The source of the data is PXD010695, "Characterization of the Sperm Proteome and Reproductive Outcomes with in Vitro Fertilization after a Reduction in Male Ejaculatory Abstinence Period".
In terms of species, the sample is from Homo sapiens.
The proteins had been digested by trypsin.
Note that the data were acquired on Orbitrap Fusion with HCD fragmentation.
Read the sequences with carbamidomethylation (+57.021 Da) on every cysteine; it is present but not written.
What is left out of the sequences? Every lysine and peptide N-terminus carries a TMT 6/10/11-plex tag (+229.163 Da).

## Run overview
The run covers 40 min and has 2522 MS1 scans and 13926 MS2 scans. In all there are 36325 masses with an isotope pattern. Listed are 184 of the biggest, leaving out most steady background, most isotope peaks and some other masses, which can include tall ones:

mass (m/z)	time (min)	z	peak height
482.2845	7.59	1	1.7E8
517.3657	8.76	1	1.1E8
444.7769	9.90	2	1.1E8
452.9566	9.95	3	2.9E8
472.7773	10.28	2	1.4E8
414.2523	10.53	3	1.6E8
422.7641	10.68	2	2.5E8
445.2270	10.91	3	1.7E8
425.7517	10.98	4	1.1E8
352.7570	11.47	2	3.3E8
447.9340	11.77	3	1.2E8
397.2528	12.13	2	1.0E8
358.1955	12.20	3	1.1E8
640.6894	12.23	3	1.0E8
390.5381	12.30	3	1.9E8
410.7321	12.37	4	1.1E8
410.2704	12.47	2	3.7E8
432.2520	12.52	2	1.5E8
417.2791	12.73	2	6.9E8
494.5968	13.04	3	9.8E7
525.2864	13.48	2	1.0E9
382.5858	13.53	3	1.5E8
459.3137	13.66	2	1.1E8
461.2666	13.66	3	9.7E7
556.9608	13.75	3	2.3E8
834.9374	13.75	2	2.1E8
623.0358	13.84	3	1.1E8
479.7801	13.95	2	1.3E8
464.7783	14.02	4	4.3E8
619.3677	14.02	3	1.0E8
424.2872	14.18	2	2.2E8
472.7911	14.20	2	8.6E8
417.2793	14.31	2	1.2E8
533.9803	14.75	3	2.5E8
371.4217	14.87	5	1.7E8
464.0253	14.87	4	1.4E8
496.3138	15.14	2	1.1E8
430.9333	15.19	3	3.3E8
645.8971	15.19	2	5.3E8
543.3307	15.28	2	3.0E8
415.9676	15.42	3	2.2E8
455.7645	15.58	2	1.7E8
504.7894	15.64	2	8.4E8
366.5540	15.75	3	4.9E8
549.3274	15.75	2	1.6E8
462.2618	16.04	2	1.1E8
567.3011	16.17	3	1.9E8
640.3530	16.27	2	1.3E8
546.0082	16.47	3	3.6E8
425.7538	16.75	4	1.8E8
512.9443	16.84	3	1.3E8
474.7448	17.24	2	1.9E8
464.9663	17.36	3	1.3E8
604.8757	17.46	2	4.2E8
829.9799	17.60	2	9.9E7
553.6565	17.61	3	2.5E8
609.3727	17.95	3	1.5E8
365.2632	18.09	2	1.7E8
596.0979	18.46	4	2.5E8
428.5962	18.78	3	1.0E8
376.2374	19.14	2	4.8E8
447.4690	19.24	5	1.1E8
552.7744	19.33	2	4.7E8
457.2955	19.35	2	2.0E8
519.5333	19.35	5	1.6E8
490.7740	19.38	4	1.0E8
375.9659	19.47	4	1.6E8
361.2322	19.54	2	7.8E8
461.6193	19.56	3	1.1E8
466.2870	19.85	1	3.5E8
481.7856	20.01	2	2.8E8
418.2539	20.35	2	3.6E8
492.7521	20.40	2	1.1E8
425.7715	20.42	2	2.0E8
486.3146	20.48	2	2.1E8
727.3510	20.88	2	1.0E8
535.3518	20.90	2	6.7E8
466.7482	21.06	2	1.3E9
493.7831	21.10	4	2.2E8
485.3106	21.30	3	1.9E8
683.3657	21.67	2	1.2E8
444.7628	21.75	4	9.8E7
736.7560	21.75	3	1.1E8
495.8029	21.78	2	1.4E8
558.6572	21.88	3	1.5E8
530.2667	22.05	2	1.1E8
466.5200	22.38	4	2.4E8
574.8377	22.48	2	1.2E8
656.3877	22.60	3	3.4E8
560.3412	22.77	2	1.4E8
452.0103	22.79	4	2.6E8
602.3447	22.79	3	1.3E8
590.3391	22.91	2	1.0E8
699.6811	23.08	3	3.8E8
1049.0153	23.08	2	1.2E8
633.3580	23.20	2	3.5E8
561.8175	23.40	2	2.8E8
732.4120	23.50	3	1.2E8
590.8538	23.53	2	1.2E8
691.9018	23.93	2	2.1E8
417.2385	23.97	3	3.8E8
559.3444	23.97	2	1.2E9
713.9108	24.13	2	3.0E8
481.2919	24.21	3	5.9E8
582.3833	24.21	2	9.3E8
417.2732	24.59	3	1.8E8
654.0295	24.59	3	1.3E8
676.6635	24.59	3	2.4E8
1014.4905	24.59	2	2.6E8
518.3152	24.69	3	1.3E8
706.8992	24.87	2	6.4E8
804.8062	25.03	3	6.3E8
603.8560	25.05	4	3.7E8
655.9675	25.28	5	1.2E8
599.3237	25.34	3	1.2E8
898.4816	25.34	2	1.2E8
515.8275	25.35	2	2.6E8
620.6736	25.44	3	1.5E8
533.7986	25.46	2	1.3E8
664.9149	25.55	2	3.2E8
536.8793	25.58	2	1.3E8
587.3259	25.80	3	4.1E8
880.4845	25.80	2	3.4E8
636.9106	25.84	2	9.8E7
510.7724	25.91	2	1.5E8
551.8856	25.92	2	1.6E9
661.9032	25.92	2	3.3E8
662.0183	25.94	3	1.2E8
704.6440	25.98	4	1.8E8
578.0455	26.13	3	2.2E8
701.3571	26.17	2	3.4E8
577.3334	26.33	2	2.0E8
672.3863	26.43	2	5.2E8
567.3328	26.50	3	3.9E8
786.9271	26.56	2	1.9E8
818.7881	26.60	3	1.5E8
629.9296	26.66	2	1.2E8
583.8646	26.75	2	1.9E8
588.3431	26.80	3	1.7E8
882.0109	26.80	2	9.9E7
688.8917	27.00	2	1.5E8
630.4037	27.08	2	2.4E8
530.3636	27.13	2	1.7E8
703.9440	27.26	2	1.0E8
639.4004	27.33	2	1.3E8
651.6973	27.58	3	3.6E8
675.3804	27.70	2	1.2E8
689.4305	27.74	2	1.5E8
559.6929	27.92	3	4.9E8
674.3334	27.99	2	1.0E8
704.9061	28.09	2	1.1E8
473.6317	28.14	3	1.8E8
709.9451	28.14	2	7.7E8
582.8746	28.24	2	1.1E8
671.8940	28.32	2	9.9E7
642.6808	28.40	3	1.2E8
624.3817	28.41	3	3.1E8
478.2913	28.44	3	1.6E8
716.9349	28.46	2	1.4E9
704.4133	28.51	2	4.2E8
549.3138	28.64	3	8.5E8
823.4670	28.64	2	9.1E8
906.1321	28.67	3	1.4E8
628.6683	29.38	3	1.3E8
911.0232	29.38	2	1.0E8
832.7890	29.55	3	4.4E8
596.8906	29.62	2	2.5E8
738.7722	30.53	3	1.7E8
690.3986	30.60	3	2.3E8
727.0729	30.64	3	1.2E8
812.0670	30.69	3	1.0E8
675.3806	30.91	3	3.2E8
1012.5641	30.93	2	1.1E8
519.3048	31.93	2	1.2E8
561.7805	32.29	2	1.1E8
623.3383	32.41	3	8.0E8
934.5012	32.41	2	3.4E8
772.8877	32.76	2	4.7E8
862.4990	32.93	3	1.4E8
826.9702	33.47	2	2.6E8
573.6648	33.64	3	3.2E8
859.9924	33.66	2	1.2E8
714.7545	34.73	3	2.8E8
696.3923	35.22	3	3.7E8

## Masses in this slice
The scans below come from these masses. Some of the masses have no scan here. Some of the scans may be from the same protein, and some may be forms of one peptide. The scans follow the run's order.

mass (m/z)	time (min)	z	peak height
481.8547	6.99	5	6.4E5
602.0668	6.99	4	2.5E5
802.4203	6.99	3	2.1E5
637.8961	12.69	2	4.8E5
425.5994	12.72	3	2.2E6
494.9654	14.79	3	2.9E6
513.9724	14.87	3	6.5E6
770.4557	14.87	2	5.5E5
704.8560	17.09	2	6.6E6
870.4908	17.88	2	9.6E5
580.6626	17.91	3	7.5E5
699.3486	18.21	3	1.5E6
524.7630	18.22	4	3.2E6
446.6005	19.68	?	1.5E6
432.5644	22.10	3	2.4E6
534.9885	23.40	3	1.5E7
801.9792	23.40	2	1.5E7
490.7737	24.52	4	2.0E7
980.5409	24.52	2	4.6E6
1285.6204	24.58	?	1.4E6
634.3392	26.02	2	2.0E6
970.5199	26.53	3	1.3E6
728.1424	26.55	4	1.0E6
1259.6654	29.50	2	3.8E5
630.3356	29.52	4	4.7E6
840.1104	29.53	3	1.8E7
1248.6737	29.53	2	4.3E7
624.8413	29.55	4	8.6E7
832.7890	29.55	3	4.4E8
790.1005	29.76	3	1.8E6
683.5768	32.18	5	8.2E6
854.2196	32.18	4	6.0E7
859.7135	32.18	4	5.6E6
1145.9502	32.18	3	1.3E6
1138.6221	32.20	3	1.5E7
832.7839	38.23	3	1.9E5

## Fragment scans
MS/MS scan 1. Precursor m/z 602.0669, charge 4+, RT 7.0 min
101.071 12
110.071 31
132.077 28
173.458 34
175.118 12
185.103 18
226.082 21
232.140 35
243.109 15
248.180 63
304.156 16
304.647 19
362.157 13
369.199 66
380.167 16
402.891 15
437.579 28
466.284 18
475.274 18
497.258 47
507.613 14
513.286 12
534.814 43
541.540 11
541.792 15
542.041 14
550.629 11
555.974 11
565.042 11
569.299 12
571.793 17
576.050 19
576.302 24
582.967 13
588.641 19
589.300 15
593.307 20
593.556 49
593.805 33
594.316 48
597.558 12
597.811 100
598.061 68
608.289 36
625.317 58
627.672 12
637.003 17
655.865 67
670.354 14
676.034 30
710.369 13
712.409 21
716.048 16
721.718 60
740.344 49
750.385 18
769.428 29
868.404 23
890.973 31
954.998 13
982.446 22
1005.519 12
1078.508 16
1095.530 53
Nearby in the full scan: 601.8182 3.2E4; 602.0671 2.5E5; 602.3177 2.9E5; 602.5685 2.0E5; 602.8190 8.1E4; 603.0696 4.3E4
Fragment ions: y(1) +R (175.118), y(2) +G (232.140), y(3) +H (369.199), y(3)++ (185.103), y(4) +Q (497.258), y(5) +Q (625.317), y(6) +D (740.344), y(7) +Q (868.404), y(8) +N (982.446), y(9) +L (1095.530), b(7)++ (655.865), b(7)+++ (437.579), b(8)++ +L (712.409), b(8)+++ (475.274), b(9)++ +N (769.428), b(9)+++ (513.286), b(10)+++ +Q (555.974), b(11)++ +D (890.973), b(11)+++ (594.316), b(12)++ +Q (954.998), b(12)+++ (637.003), y(5)-NH3 (608.289), y(5)-NH3++ (304.647), y(9)-NH3 (1078.508), precursor-H2O++++ (597.558), precursor-NH3++++ (597.811), int(NQ) (243.109), imm(Q) (101.071), imm(H) (110.071), precursor-NH3++++ isotope (598.061)
Candidates, best first:
  NQHQTKN[Deamidated]LNQDQQHGR, 85%
  N[Deamidated]QHQTKNLNQDQQHGR, 10%
From: Semenogelin-1 (SEMG1, P04279)

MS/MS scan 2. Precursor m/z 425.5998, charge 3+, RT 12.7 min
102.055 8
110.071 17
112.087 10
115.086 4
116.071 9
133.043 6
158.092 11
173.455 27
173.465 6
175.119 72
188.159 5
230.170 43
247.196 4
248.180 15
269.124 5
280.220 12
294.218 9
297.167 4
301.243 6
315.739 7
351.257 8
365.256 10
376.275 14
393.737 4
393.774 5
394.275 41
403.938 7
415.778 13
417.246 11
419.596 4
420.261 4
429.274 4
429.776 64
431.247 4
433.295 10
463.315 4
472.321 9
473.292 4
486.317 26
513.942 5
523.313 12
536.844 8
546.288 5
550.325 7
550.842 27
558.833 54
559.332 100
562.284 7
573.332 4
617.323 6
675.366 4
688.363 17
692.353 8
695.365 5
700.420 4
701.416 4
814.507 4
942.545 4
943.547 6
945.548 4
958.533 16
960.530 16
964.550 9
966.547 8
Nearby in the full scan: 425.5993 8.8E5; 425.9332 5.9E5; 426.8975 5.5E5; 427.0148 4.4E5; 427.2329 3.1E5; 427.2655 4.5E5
Fragment ions: y(1) +R (175.119), y(3) +LE (417.246), y(4) +E (546.288), y(5) +A (617.323), y(6) +A (688.363), b(1)++ +K (294.218), b(3)++ +AA (365.256), b(4)++ +E (429.776), b(5)++ +L (486.317), b(6)++ +E (550.842), y(1)-NH3 (158.092), precursor-H2O+++ (419.596), imm(E) (102.055), imm(R-NH3) (112.087), intact tag (230.170)
Candidates, best first:
  KAAELER, 99%
From: Secretory carrier-associated membrane protein 2 (SCAMP2, O15127)

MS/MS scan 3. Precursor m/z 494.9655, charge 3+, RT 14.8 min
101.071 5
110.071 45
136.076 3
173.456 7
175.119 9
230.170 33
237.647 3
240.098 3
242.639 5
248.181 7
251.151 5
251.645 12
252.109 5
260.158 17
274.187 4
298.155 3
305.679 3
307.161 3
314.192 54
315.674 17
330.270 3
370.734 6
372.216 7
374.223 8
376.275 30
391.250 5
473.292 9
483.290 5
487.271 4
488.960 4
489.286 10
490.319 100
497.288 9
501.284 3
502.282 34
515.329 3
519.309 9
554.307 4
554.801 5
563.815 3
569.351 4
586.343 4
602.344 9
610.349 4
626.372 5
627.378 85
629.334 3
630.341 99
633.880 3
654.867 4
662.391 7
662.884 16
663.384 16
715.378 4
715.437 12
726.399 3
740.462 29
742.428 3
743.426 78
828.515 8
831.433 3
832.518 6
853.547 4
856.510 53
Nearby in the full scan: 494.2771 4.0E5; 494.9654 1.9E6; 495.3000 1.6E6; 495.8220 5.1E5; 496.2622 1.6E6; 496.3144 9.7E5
Fragment ions: y(1) +K (376.275), y(2) +N (490.319), y(3) +H (627.378), y(3)++ (314.192), y(4) +L (740.462), y(4)++ (370.734), y(5) +L (853.547), b(2) +GS (374.223), b(3) +Q (502.282), b(4) +Q (630.341), b(5) +L (743.426), b(6) +L (856.510), b(7)++ +H (497.288), b(8)++ +N (554.307), y(2)-NH3 (473.292), y(3)-NH3 (610.349), y(3)-NH3++ (305.679), b(5)-NH3 (726.399), a(4) (602.344), a(6) (828.515), precursor-H2O+++ (488.960), precursor-NH3+++ (489.286), int(LH) (251.151), int(HN) (252.109), int(QQLL) (483.290), imm(Q) (101.071), imm(H) (110.071), intact tag (230.170)
Candidates, best first:
  GSQQLLHNK, 99%
From: Semenogelin-1 (SEMG1, P04279)

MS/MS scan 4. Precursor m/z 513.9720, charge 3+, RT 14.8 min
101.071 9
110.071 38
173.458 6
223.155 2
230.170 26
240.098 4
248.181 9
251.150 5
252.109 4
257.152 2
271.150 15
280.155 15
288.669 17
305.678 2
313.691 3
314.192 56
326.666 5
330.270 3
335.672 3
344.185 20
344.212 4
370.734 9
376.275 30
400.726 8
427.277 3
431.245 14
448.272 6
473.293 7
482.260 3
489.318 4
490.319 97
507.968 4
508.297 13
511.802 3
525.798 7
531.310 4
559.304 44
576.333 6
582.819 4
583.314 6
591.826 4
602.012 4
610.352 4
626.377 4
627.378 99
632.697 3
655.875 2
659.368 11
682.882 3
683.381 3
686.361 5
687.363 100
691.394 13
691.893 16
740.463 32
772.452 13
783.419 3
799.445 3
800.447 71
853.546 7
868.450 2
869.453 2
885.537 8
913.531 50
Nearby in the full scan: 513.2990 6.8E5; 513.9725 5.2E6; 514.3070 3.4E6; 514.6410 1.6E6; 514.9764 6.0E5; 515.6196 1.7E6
Compared with scan 3, the neutral mass is about 57.02 Da heavier. Recurring here: that scan's y(1), y(2), y(3), y(3)++, y(4), y(4)++ and y(5). Shifted by that mass: that scan's b(2) to 431.245 (b(3) here), b(3) to 559.304 (b(4) here), b(4) to 687.363 (b(5) here), b(5) to 800.447 (b(6) here), b(6) to 913.531 (b(7) here).
Fragment ions: y(1) +K (376.275), y(2) +N (490.319), y(3) +H (627.378), y(3)++ (314.192), y(4) +L (740.463), y(4)++ (370.734), y(5) +L (853.546), y(5)++ (427.277), b(2) +GG (344.212), b(3) +S (431.245), b(4) +Q (559.304), b(5) +Q (687.363), b(6) +L (800.447), b(7) +L (913.531), b(8)++ +H (525.798), b(9)++ +N (582.819), y(2)-NH3 (473.293), y(3)-NH3 (610.352), y(3)-NH3++ (305.678), b(6)-NH3 (783.419), a(4) (531.310), a(5) (659.368), a(6) (772.452), a(7) (885.537), precursor-H2O+++ (507.968), precursor-NH3+++ (508.297), int(LH-CO) (223.155), int(LH) (251.150), int(HN) (252.109), imm(Q) (101.071), imm(H) (110.071), intact tag (230.170)
Candidates, best first:
  GGSQQLLHNK, 99%
From: Semenogelin-1 (SEMG1, P04279)

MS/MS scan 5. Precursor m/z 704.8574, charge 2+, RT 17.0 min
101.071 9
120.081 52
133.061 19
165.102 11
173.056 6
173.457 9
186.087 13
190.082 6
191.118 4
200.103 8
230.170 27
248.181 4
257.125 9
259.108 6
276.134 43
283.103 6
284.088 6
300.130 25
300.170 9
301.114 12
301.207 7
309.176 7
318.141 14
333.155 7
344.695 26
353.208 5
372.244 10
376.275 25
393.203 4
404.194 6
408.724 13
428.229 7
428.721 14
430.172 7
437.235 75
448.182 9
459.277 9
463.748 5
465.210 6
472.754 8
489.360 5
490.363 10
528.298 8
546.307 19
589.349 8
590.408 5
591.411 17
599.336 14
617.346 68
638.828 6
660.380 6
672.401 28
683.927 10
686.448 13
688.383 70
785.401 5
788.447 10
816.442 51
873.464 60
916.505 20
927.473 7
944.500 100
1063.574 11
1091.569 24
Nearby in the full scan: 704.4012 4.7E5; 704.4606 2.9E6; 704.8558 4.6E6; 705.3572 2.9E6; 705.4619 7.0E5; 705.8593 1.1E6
Fragment ions: y(1) +N (133.061), y(2) +G (190.082), y(3) +Q (318.141), y(4) +F (465.210), b(1) +A (301.207), b(2) +A (372.244), b(3) +S (459.277), b(4) +S (546.307), b(5) +A (617.346), b(6) +A (688.383), b(7) +Q (816.442), b(8) +G (873.464), b(9) +A (944.500), b(10) +F (1091.569), y(2)-NH3 (173.056), y(3)-H2O (300.130), y(3)-NH3 (301.114), y(4)-NH3 (448.182), b(4)-H2O (528.298), b(5)-H2O (599.336), b(9)-NH3 (927.473), a(5) (589.349), a(7) (788.447), a(9) (916.505), a(10) (1063.574), int(QG) (186.087), int(AQ) (200.103), int(AQG) (257.125), int(FQ) (276.134), int(FQG) (333.155), int(QGAF) (404.194), imm(Q) (101.071), imm(F) (120.081), intact tag (230.170)
Candidates, best first:
  AASSAAQGAFQGN, 99%
From: Secretory carrier-associated membrane protein 2 (SCAMP2, O15127)

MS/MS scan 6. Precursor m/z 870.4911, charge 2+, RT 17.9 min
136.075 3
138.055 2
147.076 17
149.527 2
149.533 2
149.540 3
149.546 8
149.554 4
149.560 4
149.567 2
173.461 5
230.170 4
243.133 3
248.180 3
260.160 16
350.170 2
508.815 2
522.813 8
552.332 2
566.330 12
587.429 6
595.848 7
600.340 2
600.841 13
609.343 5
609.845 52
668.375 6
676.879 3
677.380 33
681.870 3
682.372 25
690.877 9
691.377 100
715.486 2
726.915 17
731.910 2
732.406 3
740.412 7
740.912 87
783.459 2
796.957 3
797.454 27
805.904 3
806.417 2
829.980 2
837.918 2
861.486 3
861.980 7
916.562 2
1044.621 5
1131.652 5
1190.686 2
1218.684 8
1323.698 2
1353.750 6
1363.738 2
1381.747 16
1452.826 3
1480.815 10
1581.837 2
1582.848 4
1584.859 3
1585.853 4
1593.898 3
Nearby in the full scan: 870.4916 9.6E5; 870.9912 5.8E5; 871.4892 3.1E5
Fragment ions: y(1) +Q (147.076), y(2) +L (260.160), b(1) +K (587.429), b(2) +Q (715.486), b(5) +GGS (916.562), b(6) +Q (1044.621), b(6)++ (522.813), b(7) +S (1131.652), b(7)++ (566.330), b(8) +S (1218.684), b(8)++ (609.845), b(9) +Y (1381.747), b(9)++ (691.377), b(10) +V (1480.815), b(10)++ (740.912), b(11) +L (1593.898), b(11)++ (797.454), y(2)-NH3 (243.133), b(8)-H2O++ (600.841), b(9)-H2O (1363.738), b(9)-H2O++ (682.372), b(10)-H2O++ (731.910), a(8) (1190.686), a(9) (1353.750), a(10) (1452.826), precursor-H2O++ (861.486), precursor-NH3++ (861.980), int(SYV) (350.170), imm(Y) (136.075), intact tag (230.170), b(10)-H2O++ isotope (732.406)
Candidates, best first:
  KQGGSQSSYVLQ, 99%
From: Semenogelin-1 (SEMG1, P04279)

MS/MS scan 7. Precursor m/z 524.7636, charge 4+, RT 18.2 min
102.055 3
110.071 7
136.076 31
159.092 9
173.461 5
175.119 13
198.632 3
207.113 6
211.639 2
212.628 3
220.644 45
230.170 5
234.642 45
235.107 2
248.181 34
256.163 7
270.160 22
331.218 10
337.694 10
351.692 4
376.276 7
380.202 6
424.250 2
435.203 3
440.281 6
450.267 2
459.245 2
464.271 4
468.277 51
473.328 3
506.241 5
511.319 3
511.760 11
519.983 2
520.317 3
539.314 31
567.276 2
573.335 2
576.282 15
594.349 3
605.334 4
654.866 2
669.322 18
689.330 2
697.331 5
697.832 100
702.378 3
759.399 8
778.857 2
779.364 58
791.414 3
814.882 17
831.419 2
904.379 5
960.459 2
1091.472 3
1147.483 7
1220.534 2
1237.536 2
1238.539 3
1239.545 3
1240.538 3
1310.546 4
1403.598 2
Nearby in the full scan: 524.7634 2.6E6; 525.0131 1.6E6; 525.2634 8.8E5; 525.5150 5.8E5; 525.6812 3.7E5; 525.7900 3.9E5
Fragment ions: y(1) +R (175.119), b(1) +T (331.218), b(2) +H (468.277), b(2)++ (234.642), b(3) +A (539.314), b(3)++ (270.160), b(4) +Y (702.378), b(4)++ (351.692), b(5) +G (759.399), b(5)++ (380.202), b(2)-H2O (450.267), a(2) (440.281), a(3) (511.319), imm(E) (102.055), imm(H) (110.071), imm(Y) (136.076), imm(W) (159.092), intact tag (230.170)
Candidates, best first:
  THAYGWESEAAMERAR via the M+2 peak, 30%
  another sequence or form, 70%
From: Cysteine desulfurase (NFS1, Q9Y697), if the peptide is right

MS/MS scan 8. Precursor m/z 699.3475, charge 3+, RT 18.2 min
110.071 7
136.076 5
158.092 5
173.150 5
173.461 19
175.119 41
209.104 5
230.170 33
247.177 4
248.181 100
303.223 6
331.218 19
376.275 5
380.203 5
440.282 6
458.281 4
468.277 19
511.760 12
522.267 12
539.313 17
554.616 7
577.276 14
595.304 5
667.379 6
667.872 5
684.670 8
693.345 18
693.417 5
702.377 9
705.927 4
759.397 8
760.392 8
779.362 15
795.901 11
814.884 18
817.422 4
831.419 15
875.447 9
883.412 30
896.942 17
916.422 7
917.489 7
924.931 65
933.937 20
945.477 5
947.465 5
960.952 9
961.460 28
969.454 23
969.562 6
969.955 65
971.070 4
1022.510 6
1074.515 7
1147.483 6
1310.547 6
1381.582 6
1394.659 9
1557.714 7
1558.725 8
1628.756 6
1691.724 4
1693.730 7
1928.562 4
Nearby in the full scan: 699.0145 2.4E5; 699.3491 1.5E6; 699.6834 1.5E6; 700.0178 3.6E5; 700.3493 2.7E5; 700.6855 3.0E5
Fragment ions: y(1) +R (175.119), b(1) +T (331.218), b(2) +H (468.277), b(3) +A (539.313), b(4) +Y (702.377), b(5) +G (759.397), b(5)++ (380.203), b(6) +W (945.477), b(7) +E (1074.515), b(14)++ (924.931), y(1)-NH3 (158.092), y(8)-NH3 (916.422), a(1) (303.223), a(2) (440.282), imm(H) (110.071), imm(Y) (136.076), intact tag (230.170)
Candidates, best first:
  THAYGWESEAAMERAR via the M+2 peak, 90%
From: Cysteine desulfurase (NFS1, Q9Y697)

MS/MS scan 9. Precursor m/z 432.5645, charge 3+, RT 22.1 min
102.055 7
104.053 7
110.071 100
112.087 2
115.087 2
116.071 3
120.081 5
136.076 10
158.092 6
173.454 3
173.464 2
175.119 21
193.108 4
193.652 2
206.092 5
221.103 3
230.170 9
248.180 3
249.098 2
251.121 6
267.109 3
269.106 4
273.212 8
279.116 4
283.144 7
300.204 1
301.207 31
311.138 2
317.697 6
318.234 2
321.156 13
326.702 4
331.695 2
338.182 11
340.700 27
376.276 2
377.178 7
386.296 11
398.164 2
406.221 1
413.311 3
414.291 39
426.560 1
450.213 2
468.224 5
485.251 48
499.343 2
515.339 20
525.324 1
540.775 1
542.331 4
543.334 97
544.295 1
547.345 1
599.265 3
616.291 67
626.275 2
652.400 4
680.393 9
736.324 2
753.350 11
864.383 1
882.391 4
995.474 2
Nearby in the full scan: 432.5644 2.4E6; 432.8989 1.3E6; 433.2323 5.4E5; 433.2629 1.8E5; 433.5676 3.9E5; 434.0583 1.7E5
Fragment ions: y(1) +R (175.119), y(2) +Y (338.182), y(3) +F (485.251), y(4) +M (616.291), y(5) +H (753.350), y(5)++ (377.178), y(6) +E (882.391), y(7) +I (995.474), b(1) +A (301.207), b(2) +I (414.291), b(3) +E (543.334), b(4) +H (680.393), b(4)++ (340.700), b(5)++ +M (406.221), y(1)-NH3 (158.092), y(2)-NH3 (321.156), y(3)-NH3 (468.224), y(4)-NH3 (599.265), y(5)-NH3 (736.324), y(6)-H2O (864.383), b(3)-H2O (525.324), b(4)-H2O++ (331.695), a(1) (273.212), a(2) (386.296), a(3) (515.339), a(4) (652.400), precursor-H2O+++ (426.560), int(EH-H2O) (249.098), int(MF-CO) (251.121), int(EH) (267.109), int(HM) (269.106), int(MF) (279.116), int(FY-CO) (283.144), int(FY) (311.138), imm(E) (102.055), imm(M) (104.053), imm(H) (110.071), imm(R-NH3) (112.087), imm(F) (120.081), imm(Y) (136.076), intact tag (230.170)
Candidates, best first:
  AIEHMFYR, 99%
From: WASH complex subunit 4 (WASHC4, Q2M389)

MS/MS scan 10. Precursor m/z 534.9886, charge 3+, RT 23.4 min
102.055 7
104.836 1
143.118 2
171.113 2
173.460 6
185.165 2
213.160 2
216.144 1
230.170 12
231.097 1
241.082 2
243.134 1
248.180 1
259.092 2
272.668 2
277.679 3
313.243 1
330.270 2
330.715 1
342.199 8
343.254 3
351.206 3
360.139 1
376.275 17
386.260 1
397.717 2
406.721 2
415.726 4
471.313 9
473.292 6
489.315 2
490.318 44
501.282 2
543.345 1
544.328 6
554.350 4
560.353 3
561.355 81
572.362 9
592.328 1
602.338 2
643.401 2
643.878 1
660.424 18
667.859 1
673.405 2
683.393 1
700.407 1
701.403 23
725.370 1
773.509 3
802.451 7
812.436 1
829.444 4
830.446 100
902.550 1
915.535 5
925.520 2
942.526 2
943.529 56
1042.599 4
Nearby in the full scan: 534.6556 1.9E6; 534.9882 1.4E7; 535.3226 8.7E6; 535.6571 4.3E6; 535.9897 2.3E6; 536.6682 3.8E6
Fragment ions: y(1) +K (376.275), y(2) +N (490.318), y(3) +A (561.355), y(4) +V (660.424), y(4)++ (330.715), y(5) +L (773.509), y(6) +E (902.550), b(1) +L (343.254), b(2) +Q (471.313), b(3) +T (572.362), b(4) +E (701.403), b(5) +E (830.446), b(6) +L (943.529), b(7) +V (1042.599), y(2)-NH3 (473.292), y(3)-H2O (543.345), y(3)-NH3 (544.328), y(3)-NH3++ (272.668), y(4)-NH3 (643.401), b(3)-H2O (554.350), b(4)-H2O (683.393), b(5)-H2O (812.436), b(6)-H2O (925.520), a(4) (673.405), a(5) (802.451), a(6) (915.535), int(VA-CO) (143.118), int(VA) (171.113), int(LV-CO) (185.165), int(LV) (213.160), int(TE) (231.097), int(EE-H2O) (241.082), int(EL) (243.134), int(EE) (259.092), int(ELV) (342.199), int(TEE) (360.139), imm(E) (102.055), intact tag (230.170)
Candidates, best first:
  LQTEELVANK, 99%
From: Semenogelin-1 (SEMG1, P04279)

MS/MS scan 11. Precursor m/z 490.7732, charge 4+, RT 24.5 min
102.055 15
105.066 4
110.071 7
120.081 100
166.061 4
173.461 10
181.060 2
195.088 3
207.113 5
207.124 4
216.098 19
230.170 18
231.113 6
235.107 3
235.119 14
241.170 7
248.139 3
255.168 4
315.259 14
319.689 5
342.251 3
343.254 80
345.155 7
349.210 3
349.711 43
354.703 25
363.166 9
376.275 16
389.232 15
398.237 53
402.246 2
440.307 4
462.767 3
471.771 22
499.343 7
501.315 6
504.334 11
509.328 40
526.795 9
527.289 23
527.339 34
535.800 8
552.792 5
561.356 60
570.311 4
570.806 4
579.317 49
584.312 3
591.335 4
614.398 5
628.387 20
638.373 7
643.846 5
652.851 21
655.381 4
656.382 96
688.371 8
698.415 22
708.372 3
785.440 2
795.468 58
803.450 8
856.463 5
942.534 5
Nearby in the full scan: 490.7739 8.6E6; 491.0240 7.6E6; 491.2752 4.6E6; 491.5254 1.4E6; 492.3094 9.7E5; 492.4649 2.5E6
Fragment ions: y(1) +K (376.275), y(2) +Q (504.334), y(3) +G (561.356), y(4) +H (698.415), y(4)++ (349.711), y(5) +P (795.468), y(5)++ (398.237), y(6) +F (942.534), y(6)++ (471.771), y(7)++ +Q (535.800), y(8)++ +S (579.317), y(9)++ +F (652.851), b(1) +L (343.254), b(2) +P (440.307), b(3) +S (527.339), b(4) +E (656.382), b(5) +F (803.450), y(7)-NH3++ (527.289), y(8)-H2O++ (570.311), y(8)-NH3++ (570.806), y(9)-H2O++ (643.846), y(10)-H2O++ (708.372), b(3)-H2O (509.328), b(4)-H2O (638.373), b(5)-H2O (785.440), a(1) (315.259), a(3) (499.343), a(4) (628.387), int(HG) (195.088), int(FS-CO) (207.113), int(PH-CO) (207.124), int(SQ) (216.098), int(FS) (235.107), int(PH) (235.119), int(FSQ-H2O) (345.155), int(FSQ) (363.166), imm(E) (102.055), imm(H) (110.071), imm(F) (120.081), intact tag (230.170)
Candidates, best first:
  LPSEFSQFPHGQK, 99%
From: Semenogelin-1 (SEMG1, P04279)

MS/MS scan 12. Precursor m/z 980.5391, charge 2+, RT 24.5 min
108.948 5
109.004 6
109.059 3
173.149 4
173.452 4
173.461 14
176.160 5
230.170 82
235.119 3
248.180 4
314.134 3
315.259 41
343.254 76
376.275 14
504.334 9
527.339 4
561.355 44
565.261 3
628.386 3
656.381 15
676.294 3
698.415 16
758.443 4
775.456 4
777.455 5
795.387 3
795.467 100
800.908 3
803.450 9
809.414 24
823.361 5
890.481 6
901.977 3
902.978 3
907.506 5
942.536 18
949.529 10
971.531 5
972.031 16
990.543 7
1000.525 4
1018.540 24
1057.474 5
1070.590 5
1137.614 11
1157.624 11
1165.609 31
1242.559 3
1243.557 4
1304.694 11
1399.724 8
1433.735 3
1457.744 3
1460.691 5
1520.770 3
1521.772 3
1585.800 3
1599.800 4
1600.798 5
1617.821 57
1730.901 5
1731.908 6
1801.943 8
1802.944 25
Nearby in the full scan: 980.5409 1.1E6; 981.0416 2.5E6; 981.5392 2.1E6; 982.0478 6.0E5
The same neutral mass as scan 11, at another charge and at about the same time. Shared peaks include that scan's b(4), b(5), y(1), y(2), y(3), y(4), y(5) and y(6).
Fragment ions: y(1) +K (376.275), y(2) +Q (504.334), y(3) +G (561.355), y(4) +H (698.415), y(5) +P (795.467), y(6) +F (942.536), y(7) +Q (1070.590), y(8) +S (1157.624), y(9) +F (1304.694), y(10) +E (1433.735), y(11) +S (1520.770), y(12) +P (1617.821), y(12)++ (809.414), b(1) +L (343.254), b(3) +PS (527.339), b(4) +E (656.381), b(5) +F (803.450), b(6) +S (890.481), b(7) +Q (1018.540), b(8) +F (1165.609), b(10) +PH (1399.724), y(12)-H2O (1599.800), y(12)-NH3 (1600.798), y(12)-NH3++ (800.908), b(7)-H2O (1000.525), a(1) (315.259), a(4) (628.386), a(5) (775.456), a(7) (990.543), a(8) (1137.614), precursor-H2O++ (971.531), precursor-NH3++ (972.031), int(PH) (235.119), int(PSE) (314.134), int(PSEFSQ) (676.294), intact tag (230.170), y(11) isotope (1521.772)
Candidates, best first:
  LPSEFSQFPHGQK, 99%
From: Semenogelin-1 (SEMG1, P04279)

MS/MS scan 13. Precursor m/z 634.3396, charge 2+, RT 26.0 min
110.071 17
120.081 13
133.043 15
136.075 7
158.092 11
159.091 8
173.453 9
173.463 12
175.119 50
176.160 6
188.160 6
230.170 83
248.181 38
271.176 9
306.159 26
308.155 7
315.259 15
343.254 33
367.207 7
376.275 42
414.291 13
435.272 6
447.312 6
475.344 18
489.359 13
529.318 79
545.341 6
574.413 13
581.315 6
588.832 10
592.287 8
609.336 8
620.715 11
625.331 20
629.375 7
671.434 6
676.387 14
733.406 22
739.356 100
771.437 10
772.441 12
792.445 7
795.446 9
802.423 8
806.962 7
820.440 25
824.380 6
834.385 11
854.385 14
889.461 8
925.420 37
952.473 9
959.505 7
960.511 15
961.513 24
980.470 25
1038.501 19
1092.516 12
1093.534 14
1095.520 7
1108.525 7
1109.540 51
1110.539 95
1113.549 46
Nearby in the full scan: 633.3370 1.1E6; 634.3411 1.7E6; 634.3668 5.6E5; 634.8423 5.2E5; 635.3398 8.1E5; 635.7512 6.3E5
Fragment ions: y(1) +R (175.119), y(5) (592.287), y(6) +F (739.356), y(7) +D (854.385), y(8) +A (925.420), b(1) +L (343.254), b(2) +A (414.291), b(3) +D (529.318), b(4) +F (676.387), b(5) +G (733.406), b(6) +S (820.440), b(7) +C (980.470), y(1)-NH3 (158.092), y(2)-NH3 (271.176), b(6)-H2O (802.423), a(1) (315.259), a(6) (792.445), a(7) (952.473), precursor-H2O++ (625.331), imm(F) (120.081), imm(C(cam)) (133.043), intact tag (230.170)
Candidates, best first:
  LADFGSCLR, 99%
From: Serine/threonine-protein kinase MRCK gamma (CDC42BPG, Q6DT37)

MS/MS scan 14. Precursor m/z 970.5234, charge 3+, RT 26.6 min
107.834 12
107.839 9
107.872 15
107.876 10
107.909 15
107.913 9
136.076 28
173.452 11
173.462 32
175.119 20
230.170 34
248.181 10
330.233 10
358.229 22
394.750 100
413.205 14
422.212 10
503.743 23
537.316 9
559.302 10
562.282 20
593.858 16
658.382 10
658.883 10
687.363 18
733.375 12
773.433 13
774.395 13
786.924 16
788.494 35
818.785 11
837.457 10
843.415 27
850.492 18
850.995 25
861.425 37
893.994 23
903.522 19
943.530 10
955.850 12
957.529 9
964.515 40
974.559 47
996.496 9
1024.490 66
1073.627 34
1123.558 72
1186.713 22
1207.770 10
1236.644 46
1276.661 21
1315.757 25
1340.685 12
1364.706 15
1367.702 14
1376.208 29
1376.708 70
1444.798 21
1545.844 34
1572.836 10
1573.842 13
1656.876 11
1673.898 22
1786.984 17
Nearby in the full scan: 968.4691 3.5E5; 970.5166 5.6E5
Fragment ions: y(1) +R (175.119), y(4) +KQQ (788.494), y(4)++ (394.750), y(5) +N[Deamidated] (903.522), y(6) +A (974.559), y(7) +V (1073.627), y(7)++ (537.316), y(8) +L (1186.713), y(8)++ (593.858), y(9) +E (1315.757), y(9)++ (658.382), y(10) +E (1444.798), y(11) +T (1545.844), y(11)++ (773.433), y(12) +Q (1673.898), y(12)++ (837.457), y(13) +L (1786.984), y(13)++ (893.994), y(14)++ +V (943.530), y(21)++ (1276.661), b(1) +Q (358.229), b(4) +GGS (559.302), b(5) +Q (687.363), b(6) +S (774.395), b(7) +S (861.425), b(8) +Y (1024.490), b(9) +V (1123.558), b(10) +L (1236.644), b(11) +Q (1364.706), y(6)-NH3 (957.529), y(12)-NH3 (1656.876), b(7)-H2O (843.415), a(1) (330.233), a(8) (996.496), precursor-H2O+++ (964.515), imm(Y) (136.076), intact tag (230.170), y(9)++ isotope (658.883)
Candidates, best first:
  QGGSQSSYVLQTEELVAN[Deamidated]KQQR, 99%
From: Semenogelin-1 (SEMG1, P04279)

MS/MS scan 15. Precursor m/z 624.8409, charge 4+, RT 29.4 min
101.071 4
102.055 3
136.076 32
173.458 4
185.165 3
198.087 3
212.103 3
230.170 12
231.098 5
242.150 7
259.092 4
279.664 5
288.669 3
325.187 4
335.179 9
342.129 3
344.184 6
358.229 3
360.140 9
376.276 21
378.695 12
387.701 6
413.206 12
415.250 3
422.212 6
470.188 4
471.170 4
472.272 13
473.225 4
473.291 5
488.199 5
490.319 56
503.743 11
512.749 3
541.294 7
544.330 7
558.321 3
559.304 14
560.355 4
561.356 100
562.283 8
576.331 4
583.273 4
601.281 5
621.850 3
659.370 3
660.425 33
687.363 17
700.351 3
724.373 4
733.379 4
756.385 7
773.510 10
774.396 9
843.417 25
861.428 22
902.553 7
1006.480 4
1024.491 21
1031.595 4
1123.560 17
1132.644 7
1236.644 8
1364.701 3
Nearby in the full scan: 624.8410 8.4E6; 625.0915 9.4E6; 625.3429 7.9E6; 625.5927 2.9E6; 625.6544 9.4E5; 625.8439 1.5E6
Compared with scan 10, the neutral mass is about 893.39 Da heavier. Shared peaks include scan 10's y(1), y(2), y(3), y(4), y(5) and y(6). Moved by the same mass: scan 10's b(1) to 1236.644 (b(10) here), b(2) to 1364.701 (b(11) here).
Fragment ions: y(1) +K (376.276), y(2) +N (490.319), y(3) +A (561.356), y(4) +V (660.425), y(5) +L (773.510), y(6) +E (902.553), y(7) +E (1031.595), y(8) +T (1132.644), b(1) +Q (358.229), b(2) +G (415.250), b(3) +G (472.272), b(4) +S (559.304), b(5) +Q (687.363), b(6) +S (774.396), b(7) +S (861.428), b(8) +Y (1024.491), b(9) +V (1123.560), b(10) +L (1236.644), b(11) +Q (1364.701), y(2)-NH3 (473.291), y(3)-NH3 (544.330), y(9)-H2O++ (621.850), b(4)-H2O (541.294), b(6)-H2O (756.385), b(7)-H2O (843.417), b(8)-H2O (1006.480), a(5) (659.370), int(TE) (231.098), int(LQ) (242.150), int(EE) (259.092), int(TEE-H2O) (342.129), int(TEE) (360.140), int(TEEL) (473.225), int(QTEE) (488.199), imm(Q) (101.071), imm(E) (102.055), imm(Y) (136.076), intact tag (230.170)
Candidates, best first:
  QGGSQSSYVLQTEELVANK, 99%
From: Semenogelin-1 (SEMG1, P04279)

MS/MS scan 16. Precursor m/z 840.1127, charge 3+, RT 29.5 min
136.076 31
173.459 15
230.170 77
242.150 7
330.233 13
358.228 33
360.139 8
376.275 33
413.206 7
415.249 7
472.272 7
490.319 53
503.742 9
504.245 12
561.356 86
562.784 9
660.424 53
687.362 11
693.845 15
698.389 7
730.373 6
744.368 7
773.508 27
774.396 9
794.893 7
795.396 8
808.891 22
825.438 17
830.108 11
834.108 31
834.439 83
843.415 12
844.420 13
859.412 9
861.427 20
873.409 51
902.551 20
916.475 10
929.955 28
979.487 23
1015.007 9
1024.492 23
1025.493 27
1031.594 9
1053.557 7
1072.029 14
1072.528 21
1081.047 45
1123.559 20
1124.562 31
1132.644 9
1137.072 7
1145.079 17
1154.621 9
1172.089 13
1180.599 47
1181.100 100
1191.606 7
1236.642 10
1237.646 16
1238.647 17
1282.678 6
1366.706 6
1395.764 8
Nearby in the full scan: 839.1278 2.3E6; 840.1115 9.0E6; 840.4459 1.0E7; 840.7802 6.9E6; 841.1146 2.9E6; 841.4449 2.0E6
Against scan 15, this peptide measures about 21.98 Da heavier. Shared peaks include scan 15's b(9), b(10), y(1), y(2), y(3), y(4), y(5) and y(6). Shifted by that mass: that scan's y(8) to 1154.621.
Fragment ions: y(1) +K (376.275), y(2) +N (490.319), y(3) +A (561.356), y(4) +V (660.424), y(5) +L (773.508), y(6) +E (902.551), y(8) +TE[Cation:Na] (1154.621), y(9) +Q (1282.678), y(10) +L (1395.764), y(10)++ (698.389), y(18)++ (1081.047), b(1) +Q (358.228), b(2) +G (415.249), b(3) +G (472.272), b(5) +SQ (687.362), b(6) +S (774.396), b(7) +S (861.427), b(8) +Y (1024.492), b(9) +V (1123.559), b(10) +L (1236.642), y(18)-NH3++ (1072.528), b(7)-H2O (843.415), a(1) (330.233), precursor-H2O+++ (834.108), precursor-NH3+++ (834.439), int(LQ) (242.150), imm(Y) (136.076), intact tag (230.170), b(8) isotope (1025.493)
Candidates, best first:
  QGGSQSSYVLQTEELVANK + a sodium ion in place of a proton (+21.982 Da) (site open), 90%
From: Semenogelin-1 (SEMG1, P04279)

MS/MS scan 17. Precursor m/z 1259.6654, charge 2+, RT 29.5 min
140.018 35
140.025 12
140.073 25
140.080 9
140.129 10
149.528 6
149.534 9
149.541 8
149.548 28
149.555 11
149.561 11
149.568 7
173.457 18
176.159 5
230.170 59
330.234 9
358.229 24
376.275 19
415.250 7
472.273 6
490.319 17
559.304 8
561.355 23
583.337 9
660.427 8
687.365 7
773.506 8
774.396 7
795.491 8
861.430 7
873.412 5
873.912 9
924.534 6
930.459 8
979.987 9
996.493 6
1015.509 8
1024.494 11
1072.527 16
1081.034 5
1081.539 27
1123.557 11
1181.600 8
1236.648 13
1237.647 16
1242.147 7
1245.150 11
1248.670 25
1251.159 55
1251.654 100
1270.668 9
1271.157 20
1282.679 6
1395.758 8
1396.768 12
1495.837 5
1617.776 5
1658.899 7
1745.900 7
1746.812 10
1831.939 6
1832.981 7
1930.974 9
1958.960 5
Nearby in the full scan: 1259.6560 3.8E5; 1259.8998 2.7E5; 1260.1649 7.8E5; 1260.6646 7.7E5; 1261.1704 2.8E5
Same neutral mass as scan 16, in a different charge state and at about the same time. The peaks in common include that scan's y(1), y(2), y(3), y(4), y(5), y(9), y(10) and y(18)++.
Fragment ions: y(1) +K (376.275), y(2) +N (490.319), y(3) +A (561.355), y(4) +V (660.427), y(5) +L (773.506), y(9) (1282.679), y(10) +L (1395.758), y(14) (1831.939), y(18)++ (1081.034), b(1) +Q (358.229), b(2) +G (415.250), b(3) +G (472.273), b(4) +S (559.304), b(5) +Q (687.365), b(6) +S (774.396), b(7) +S (861.430), b(8) +Y (1024.494), b(9) +V (1123.557), b(10) +L (1236.648), y(16)-NH3++ (1015.509), y(18)-NH3++ (1072.527), a(1) (330.234), a(8) (996.493), precursor-NH3++ (1251.159), intact tag (230.170), b(10) isotope (1237.647), precursor-NH3++ isotope (1251.654), y(10) isotope (1396.768)
Candidates, best first:
  QGGSQSSYVLQTEELVANK and a sodium ion in place of a proton (+21.982 Da), position not fixed by the fragments, 90%
From: Semenogelin-1 (SEMG1, P04279)

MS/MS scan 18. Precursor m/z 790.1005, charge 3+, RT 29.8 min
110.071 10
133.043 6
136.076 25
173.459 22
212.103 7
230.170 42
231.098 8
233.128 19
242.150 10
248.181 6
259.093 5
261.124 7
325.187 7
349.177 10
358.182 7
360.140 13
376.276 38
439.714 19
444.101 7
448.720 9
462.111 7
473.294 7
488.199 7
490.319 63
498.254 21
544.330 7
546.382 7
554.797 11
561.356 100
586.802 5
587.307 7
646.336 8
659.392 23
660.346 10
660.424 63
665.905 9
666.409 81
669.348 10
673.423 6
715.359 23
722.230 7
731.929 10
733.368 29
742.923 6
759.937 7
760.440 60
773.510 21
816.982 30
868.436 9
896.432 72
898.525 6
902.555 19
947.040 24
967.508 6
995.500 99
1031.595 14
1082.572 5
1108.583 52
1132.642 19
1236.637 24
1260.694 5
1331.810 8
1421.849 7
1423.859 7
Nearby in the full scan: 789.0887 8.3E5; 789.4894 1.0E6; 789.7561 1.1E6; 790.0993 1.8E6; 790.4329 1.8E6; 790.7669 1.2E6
Relative to scan 15, the neutral mass is about 128.05 Da lighter. Recurring here: scan 15's y(1), y(2), y(3), y(4), y(5), y(6), y(7) and y(8). Moved by the same mass: that scan's b(6) to 646.336 (b(5) here), b(7) to 733.368 (b(6) here), b(8) to 896.432 (b(7) here), b(9) to 995.500 (b(8) here), b(10) to 1108.583 (b(9) here).
Fragment ions: y(1) +K (376.276), y(2) +N (490.319), y(3) +A (561.356), y(4) +V (660.424), y(5) +L (773.510), y(6) +E (902.555), y(7) +E (1031.595), y(8) +T (1132.642), y(9) +Q (1260.694), b(5) (646.336), b(6) +S (733.368), b(7) +Y (896.432), b(8) +V (995.500), b(9) +L (1108.583), b(10) +Q (1236.637), y(2)-NH3 (473.294), y(3)-NH3 (544.330), b(6)-H2O (715.359), a(7) (868.436), a(8) (967.508), int(TE) (231.098), int(LQ) (242.150), int(EE) (259.093), int(TEE) (360.140), int(QTEE) (488.199), imm(Y) (136.076), intact tag (230.170)
Candidates, best first:
  GGSQSSYVLQTEELVANK, 99%
From: Semenogelin-1 (SEMG1, P04279)

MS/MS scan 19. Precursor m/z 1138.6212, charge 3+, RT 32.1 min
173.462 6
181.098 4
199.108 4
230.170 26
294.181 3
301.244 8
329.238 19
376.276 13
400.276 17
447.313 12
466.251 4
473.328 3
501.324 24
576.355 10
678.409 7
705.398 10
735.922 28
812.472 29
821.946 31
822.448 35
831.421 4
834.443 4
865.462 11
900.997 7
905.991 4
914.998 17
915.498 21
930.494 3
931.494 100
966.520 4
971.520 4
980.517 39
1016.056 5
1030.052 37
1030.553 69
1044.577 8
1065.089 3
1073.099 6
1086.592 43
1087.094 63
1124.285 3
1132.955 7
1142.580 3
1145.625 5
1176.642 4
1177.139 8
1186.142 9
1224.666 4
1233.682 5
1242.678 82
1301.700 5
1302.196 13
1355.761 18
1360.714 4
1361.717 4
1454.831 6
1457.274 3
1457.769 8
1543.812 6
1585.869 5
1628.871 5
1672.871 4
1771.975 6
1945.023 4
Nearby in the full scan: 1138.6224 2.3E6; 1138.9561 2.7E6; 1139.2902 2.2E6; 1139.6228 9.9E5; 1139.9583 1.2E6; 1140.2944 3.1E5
Fragment ions: y(1) +K (376.276), y(2) +A (447.313), y(3) +E (576.355), y(4) +E (705.398), y(5) +E (834.443), y(6) +P (931.494), y(6)++ (466.251), y(7) +I (1044.577), y(8) +T (1145.625), y(9) +P (1242.678), y(10) +L (1355.761), y(11) +V (1454.831), y(12) +M (1585.869), y(14) +SV (1771.975), y(19)++ (1301.700), y(22)++ +PVD (1457.274), b(1) +V (329.238), b(2) +A (400.276), b(3) +T (501.324), b(6) +PVD (812.472), b(8)++ +WK (678.409), b(9)++ +D (735.922), b(11)++ +GD (821.946), b(12)++ +S (865.462), b(13)++ +V (914.998), b(14)++ +M (980.517), b(15)++ +V (1030.052), b(16)++ +L (1086.592), y(9)-H2O (1224.666), b(13)-H2O++ (905.991), b(14)-H2O++ (971.520), b(18)-H2O++ (1176.642), b(18)-NH3++ (1177.139), b(19)-NH3++ (1233.682), a(1) (301.244), a(3) (473.328), precursor-NH3+++ (1132.955), int(TP-H2O) (181.098), int(TP) (199.108), intact tag (230.170), b(11)++ isotope (822.448), b(13)++ isotope (915.498), b(15)++ isotope (1030.553), b(16)++ isotope (1087.094), y(19)++ isotope (1302.196), y(22)++ isotope (1457.769)
Candidates, best first:
  VATPVDWKDGDSVMVLPTIPEEEAK, 99%
From: Peroxiredoxin-6 (PRDX6, P30041)

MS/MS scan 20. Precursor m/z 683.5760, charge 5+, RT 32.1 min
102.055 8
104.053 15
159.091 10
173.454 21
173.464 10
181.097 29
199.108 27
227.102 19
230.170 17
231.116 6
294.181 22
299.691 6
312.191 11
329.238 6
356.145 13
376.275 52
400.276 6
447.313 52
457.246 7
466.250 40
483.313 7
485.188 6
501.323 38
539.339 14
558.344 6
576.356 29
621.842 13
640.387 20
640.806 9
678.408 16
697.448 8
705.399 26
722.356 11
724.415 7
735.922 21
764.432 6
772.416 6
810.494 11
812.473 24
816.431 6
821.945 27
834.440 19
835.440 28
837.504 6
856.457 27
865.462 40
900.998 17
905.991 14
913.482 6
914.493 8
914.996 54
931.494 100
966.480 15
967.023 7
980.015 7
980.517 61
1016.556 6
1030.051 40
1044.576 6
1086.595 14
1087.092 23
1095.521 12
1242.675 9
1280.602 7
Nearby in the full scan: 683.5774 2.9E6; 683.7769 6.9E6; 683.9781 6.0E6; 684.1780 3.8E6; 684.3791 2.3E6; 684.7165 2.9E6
The same neutral mass as scan 19, in a different charge state and at about the same time. Recurring here: scan 19's y(2), y(3), y(4), y(5), y(6), y(6)++, y(7) and y(9).
Fragment ions: y(1) +K (376.275), y(2) +A (447.313), y(3) +E (576.356), y(4) +E (705.399), y(5) +E (834.440), y(6) +P (931.494), y(6)++ (466.250), y(7) +I (1044.576), y(9) +PT (1242.675), y(9)++ (621.842), b(1) +V (329.238), b(2) +A (400.276), b(3) +T (501.323), b(5) +PV (697.448), b(6) +D (812.473), b(8)++ +WK (678.408), b(9)++ +D (735.922), b(10)++ +G (764.432), b(11)++ +D (821.945), b(12)++ +S (865.462), b(13)++ +V (914.996), b(14)++ +M (980.517), b(15)++ +V (1030.051), b(16)++ +L (1086.595), y(3)-H2O (558.344), y(5)-H2O (816.431), y(6)-H2O (913.482), y(6)-H2O++ (457.246), b(3)-H2O (483.313), b(12)-H2O++ (856.457), b(13)-H2O++ (905.991), int(TP-H2O) (181.097), int(TP) (199.108), int(PE) (227.102), int(VM) (231.116), int(LPT-H2O) (294.181), int(LPT) (312.191), int(PEE) (356.145), int(PEEE) (485.188), imm(E) (102.055), imm(M) (104.053), imm(W) (159.091), intact tag (230.170), b(16)++ isotope (1087.092)
Candidates, best first:
  VATPVDWKDGDSVMVLPTIPEEEAK, 99%
From: Peroxiredoxin-6 (PRDX6, P30041)

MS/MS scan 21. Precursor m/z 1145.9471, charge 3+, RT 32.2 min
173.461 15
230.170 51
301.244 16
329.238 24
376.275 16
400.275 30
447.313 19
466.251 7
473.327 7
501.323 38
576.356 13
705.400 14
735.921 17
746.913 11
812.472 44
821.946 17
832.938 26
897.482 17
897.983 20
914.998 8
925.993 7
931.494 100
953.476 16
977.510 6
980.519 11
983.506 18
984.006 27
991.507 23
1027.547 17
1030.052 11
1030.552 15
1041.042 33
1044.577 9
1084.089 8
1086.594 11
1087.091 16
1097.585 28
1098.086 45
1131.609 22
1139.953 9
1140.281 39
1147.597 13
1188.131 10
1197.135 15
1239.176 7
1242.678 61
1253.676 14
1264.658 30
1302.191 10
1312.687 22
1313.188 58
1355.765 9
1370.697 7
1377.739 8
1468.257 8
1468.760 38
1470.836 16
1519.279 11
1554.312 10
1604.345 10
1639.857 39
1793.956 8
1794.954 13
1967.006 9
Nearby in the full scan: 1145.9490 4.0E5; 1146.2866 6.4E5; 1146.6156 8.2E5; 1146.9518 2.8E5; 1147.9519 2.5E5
Fragment ions: -
Candidates, best first: unidentified

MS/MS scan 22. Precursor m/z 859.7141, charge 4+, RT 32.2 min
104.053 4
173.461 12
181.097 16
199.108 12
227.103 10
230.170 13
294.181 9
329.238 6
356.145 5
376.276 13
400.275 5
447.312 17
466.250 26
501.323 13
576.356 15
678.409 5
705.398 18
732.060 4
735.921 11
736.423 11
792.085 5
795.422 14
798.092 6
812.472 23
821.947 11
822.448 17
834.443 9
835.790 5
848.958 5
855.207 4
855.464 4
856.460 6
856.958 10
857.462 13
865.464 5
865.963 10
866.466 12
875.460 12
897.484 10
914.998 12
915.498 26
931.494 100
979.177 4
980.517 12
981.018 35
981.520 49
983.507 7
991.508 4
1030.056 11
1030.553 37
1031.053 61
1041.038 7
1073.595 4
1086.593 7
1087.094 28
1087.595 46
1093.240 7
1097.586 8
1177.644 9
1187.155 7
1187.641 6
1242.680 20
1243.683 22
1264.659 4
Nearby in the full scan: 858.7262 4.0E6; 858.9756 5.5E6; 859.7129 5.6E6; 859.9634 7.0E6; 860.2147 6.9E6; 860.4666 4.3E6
Fragment ions: -
Candidates, best first: no peptide assigned

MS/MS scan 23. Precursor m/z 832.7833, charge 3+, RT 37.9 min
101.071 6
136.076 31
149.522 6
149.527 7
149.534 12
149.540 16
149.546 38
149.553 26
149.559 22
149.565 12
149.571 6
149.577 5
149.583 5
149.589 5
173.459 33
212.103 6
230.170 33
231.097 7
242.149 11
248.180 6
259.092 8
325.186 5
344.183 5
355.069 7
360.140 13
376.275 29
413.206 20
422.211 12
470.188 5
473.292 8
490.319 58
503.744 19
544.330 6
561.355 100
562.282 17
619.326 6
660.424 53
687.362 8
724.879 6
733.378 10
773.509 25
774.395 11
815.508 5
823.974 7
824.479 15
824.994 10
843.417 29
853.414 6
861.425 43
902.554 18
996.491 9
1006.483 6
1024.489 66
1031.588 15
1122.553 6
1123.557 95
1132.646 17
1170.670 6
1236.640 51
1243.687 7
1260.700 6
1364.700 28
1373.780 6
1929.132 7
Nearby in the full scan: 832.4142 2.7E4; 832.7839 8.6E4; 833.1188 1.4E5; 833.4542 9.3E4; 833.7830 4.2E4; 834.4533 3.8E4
Same neutral mass as scan 15, in a different charge state, but 9 min later. The peaks in common include that scan's y(1), y(2), y(3), y(4), y(5), y(6), y(7) and y(8).
Fragment ions: y(1) +K (376.275), y(2) +N (490.319), y(3) +A (561.355), y(4) +V (660.424), y(5) +L (773.509), y(6) +E (902.554), y(7) +E (1031.588), y(8) +T (1132.646), y(9) +Q (1260.700), y(10) +L (1373.780), b(5) (687.362), b(6) +S (774.395), b(7) +S (861.425), b(8) +Y (1024.489), b(9) +V (1123.557), b(10) +L (1236.640), b(11) +Q (1364.700), y(2)-NH3 (473.292), y(3)-NH3 (544.330), b(7)-H2O (843.417), b(8)-H2O (1006.483), a(8) (996.491), int(TE) (231.097), int(LQ) (242.149), int(EE) (259.092), int(TEE) (360.140), imm(Q) (101.071), imm(Y) (136.076), intact tag (230.170)
Candidates, best first:
  QGGSQSSYVLQTEELVANK, 99%
From: Semenogelin-1 (SEMG1, P04279)

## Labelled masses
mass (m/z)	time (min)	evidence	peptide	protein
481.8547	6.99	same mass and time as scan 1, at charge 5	NQHQTKN[Deamidated]LNQDQQHGR (site uncertain)	SEMG1
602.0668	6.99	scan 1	NQHQTKN[Deamidated]LNQDQQHGR (site uncertain)	SEMG1
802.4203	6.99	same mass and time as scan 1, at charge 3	NQHQTKN[Deamidated]LNQDQQHGR (site uncertain)	SEMG1
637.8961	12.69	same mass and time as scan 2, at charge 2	KAAELER	SCAMP2
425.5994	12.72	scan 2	KAAELER	SCAMP2
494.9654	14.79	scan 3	GSQQLLHNK	SEMG1
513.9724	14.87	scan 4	GGSQQLLHNK	SEMG1
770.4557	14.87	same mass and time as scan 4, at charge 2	GGSQQLLHNK	SEMG1
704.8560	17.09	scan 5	AASSAAQGAFQGN	SCAMP2
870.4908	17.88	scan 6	KQGGSQSSYVLQ	SEMG1
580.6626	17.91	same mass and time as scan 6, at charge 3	KQGGSQSSYVLQ	SEMG1
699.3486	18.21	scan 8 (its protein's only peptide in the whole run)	THAYGWESEAAMERAR via the M+2 peak	NFS1 (rests on one peptide)
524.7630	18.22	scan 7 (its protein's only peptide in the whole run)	THAYGWESEAAMERAR via the M+2 peak (only a guess)	NFS1, if the peptide is right (rests on one peptide)
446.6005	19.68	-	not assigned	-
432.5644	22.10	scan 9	AIEHMFYR	WASHC4
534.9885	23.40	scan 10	LQTEELVANK	SEMG1
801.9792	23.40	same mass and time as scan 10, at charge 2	LQTEELVANK	SEMG1
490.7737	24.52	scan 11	LPSEFSQFPHGQK	SEMG1
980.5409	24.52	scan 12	LPSEFSQFPHGQK	SEMG1
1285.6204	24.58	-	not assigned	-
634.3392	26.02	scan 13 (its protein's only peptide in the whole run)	LADFGSCLR	CDC42BPG (rests on one peptide)
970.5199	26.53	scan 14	QGGSQSSYVLQTEELVAN[Deamidated]KQQR	SEMG1
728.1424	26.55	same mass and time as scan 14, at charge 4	QGGSQSSYVLQTEELVAN[Deamidated]KQQR	SEMG1
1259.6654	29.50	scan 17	QGGSQSSYVLQTEELVANK with a sodium ion in place of a proton (+21.982 Da); the site is not settled	SEMG1
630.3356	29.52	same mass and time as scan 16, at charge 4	QGGSQSSYVLQTEELVANK, carrying a sodium ion in place of a proton (+21.982 Da) at an undetermined site	SEMG1
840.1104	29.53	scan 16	QGGSQSSYVLQTEELVANK + a sodium ion in place of a proton (+21.982 Da) (site open)	SEMG1
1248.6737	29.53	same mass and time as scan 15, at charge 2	QGGSQSSYVLQTEELVANK	SEMG1
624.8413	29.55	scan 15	QGGSQSSYVLQTEELVANK	SEMG1
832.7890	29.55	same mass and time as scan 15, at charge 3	QGGSQSSYVLQTEELVANK	SEMG1
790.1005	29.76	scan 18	GGSQSSYVLQTEELVANK	SEMG1
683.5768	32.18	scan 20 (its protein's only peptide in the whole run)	VATPVDWKDGDSVMVLPTIPEEEAK	PRDX6 (rests on one peptide)
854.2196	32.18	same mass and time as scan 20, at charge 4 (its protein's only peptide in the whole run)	VATPVDWKDGDSVMVLPTIPEEEAK	PRDX6 (rests on one peptide)
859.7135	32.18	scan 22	not assigned	-
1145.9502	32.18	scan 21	not assigned	-
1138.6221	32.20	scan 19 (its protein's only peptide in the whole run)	VATPVDWKDGDSVMVLPTIPEEEAK	PRDX6 (rests on one peptide)
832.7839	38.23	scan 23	QGGSQSSYVLQTEELVANK	SEMG1

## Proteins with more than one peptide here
- Scans 1, 3, 4, 6, 10, 11, 12, 14, 15, 16, 17, 18 and 23: 9 peptides of Semenogelin-1 (SEMG1, P04279). These scans cover residues 32-44, 101-110, 186-208 and 266-281 of its 462 residues.
- Scans 2 and 5: 2 peptides of Secretory carrier-associated membrane protein 2 (SCAMP2, O15127). These scans cover residues 95-101 and 317-329 of its 329 residues.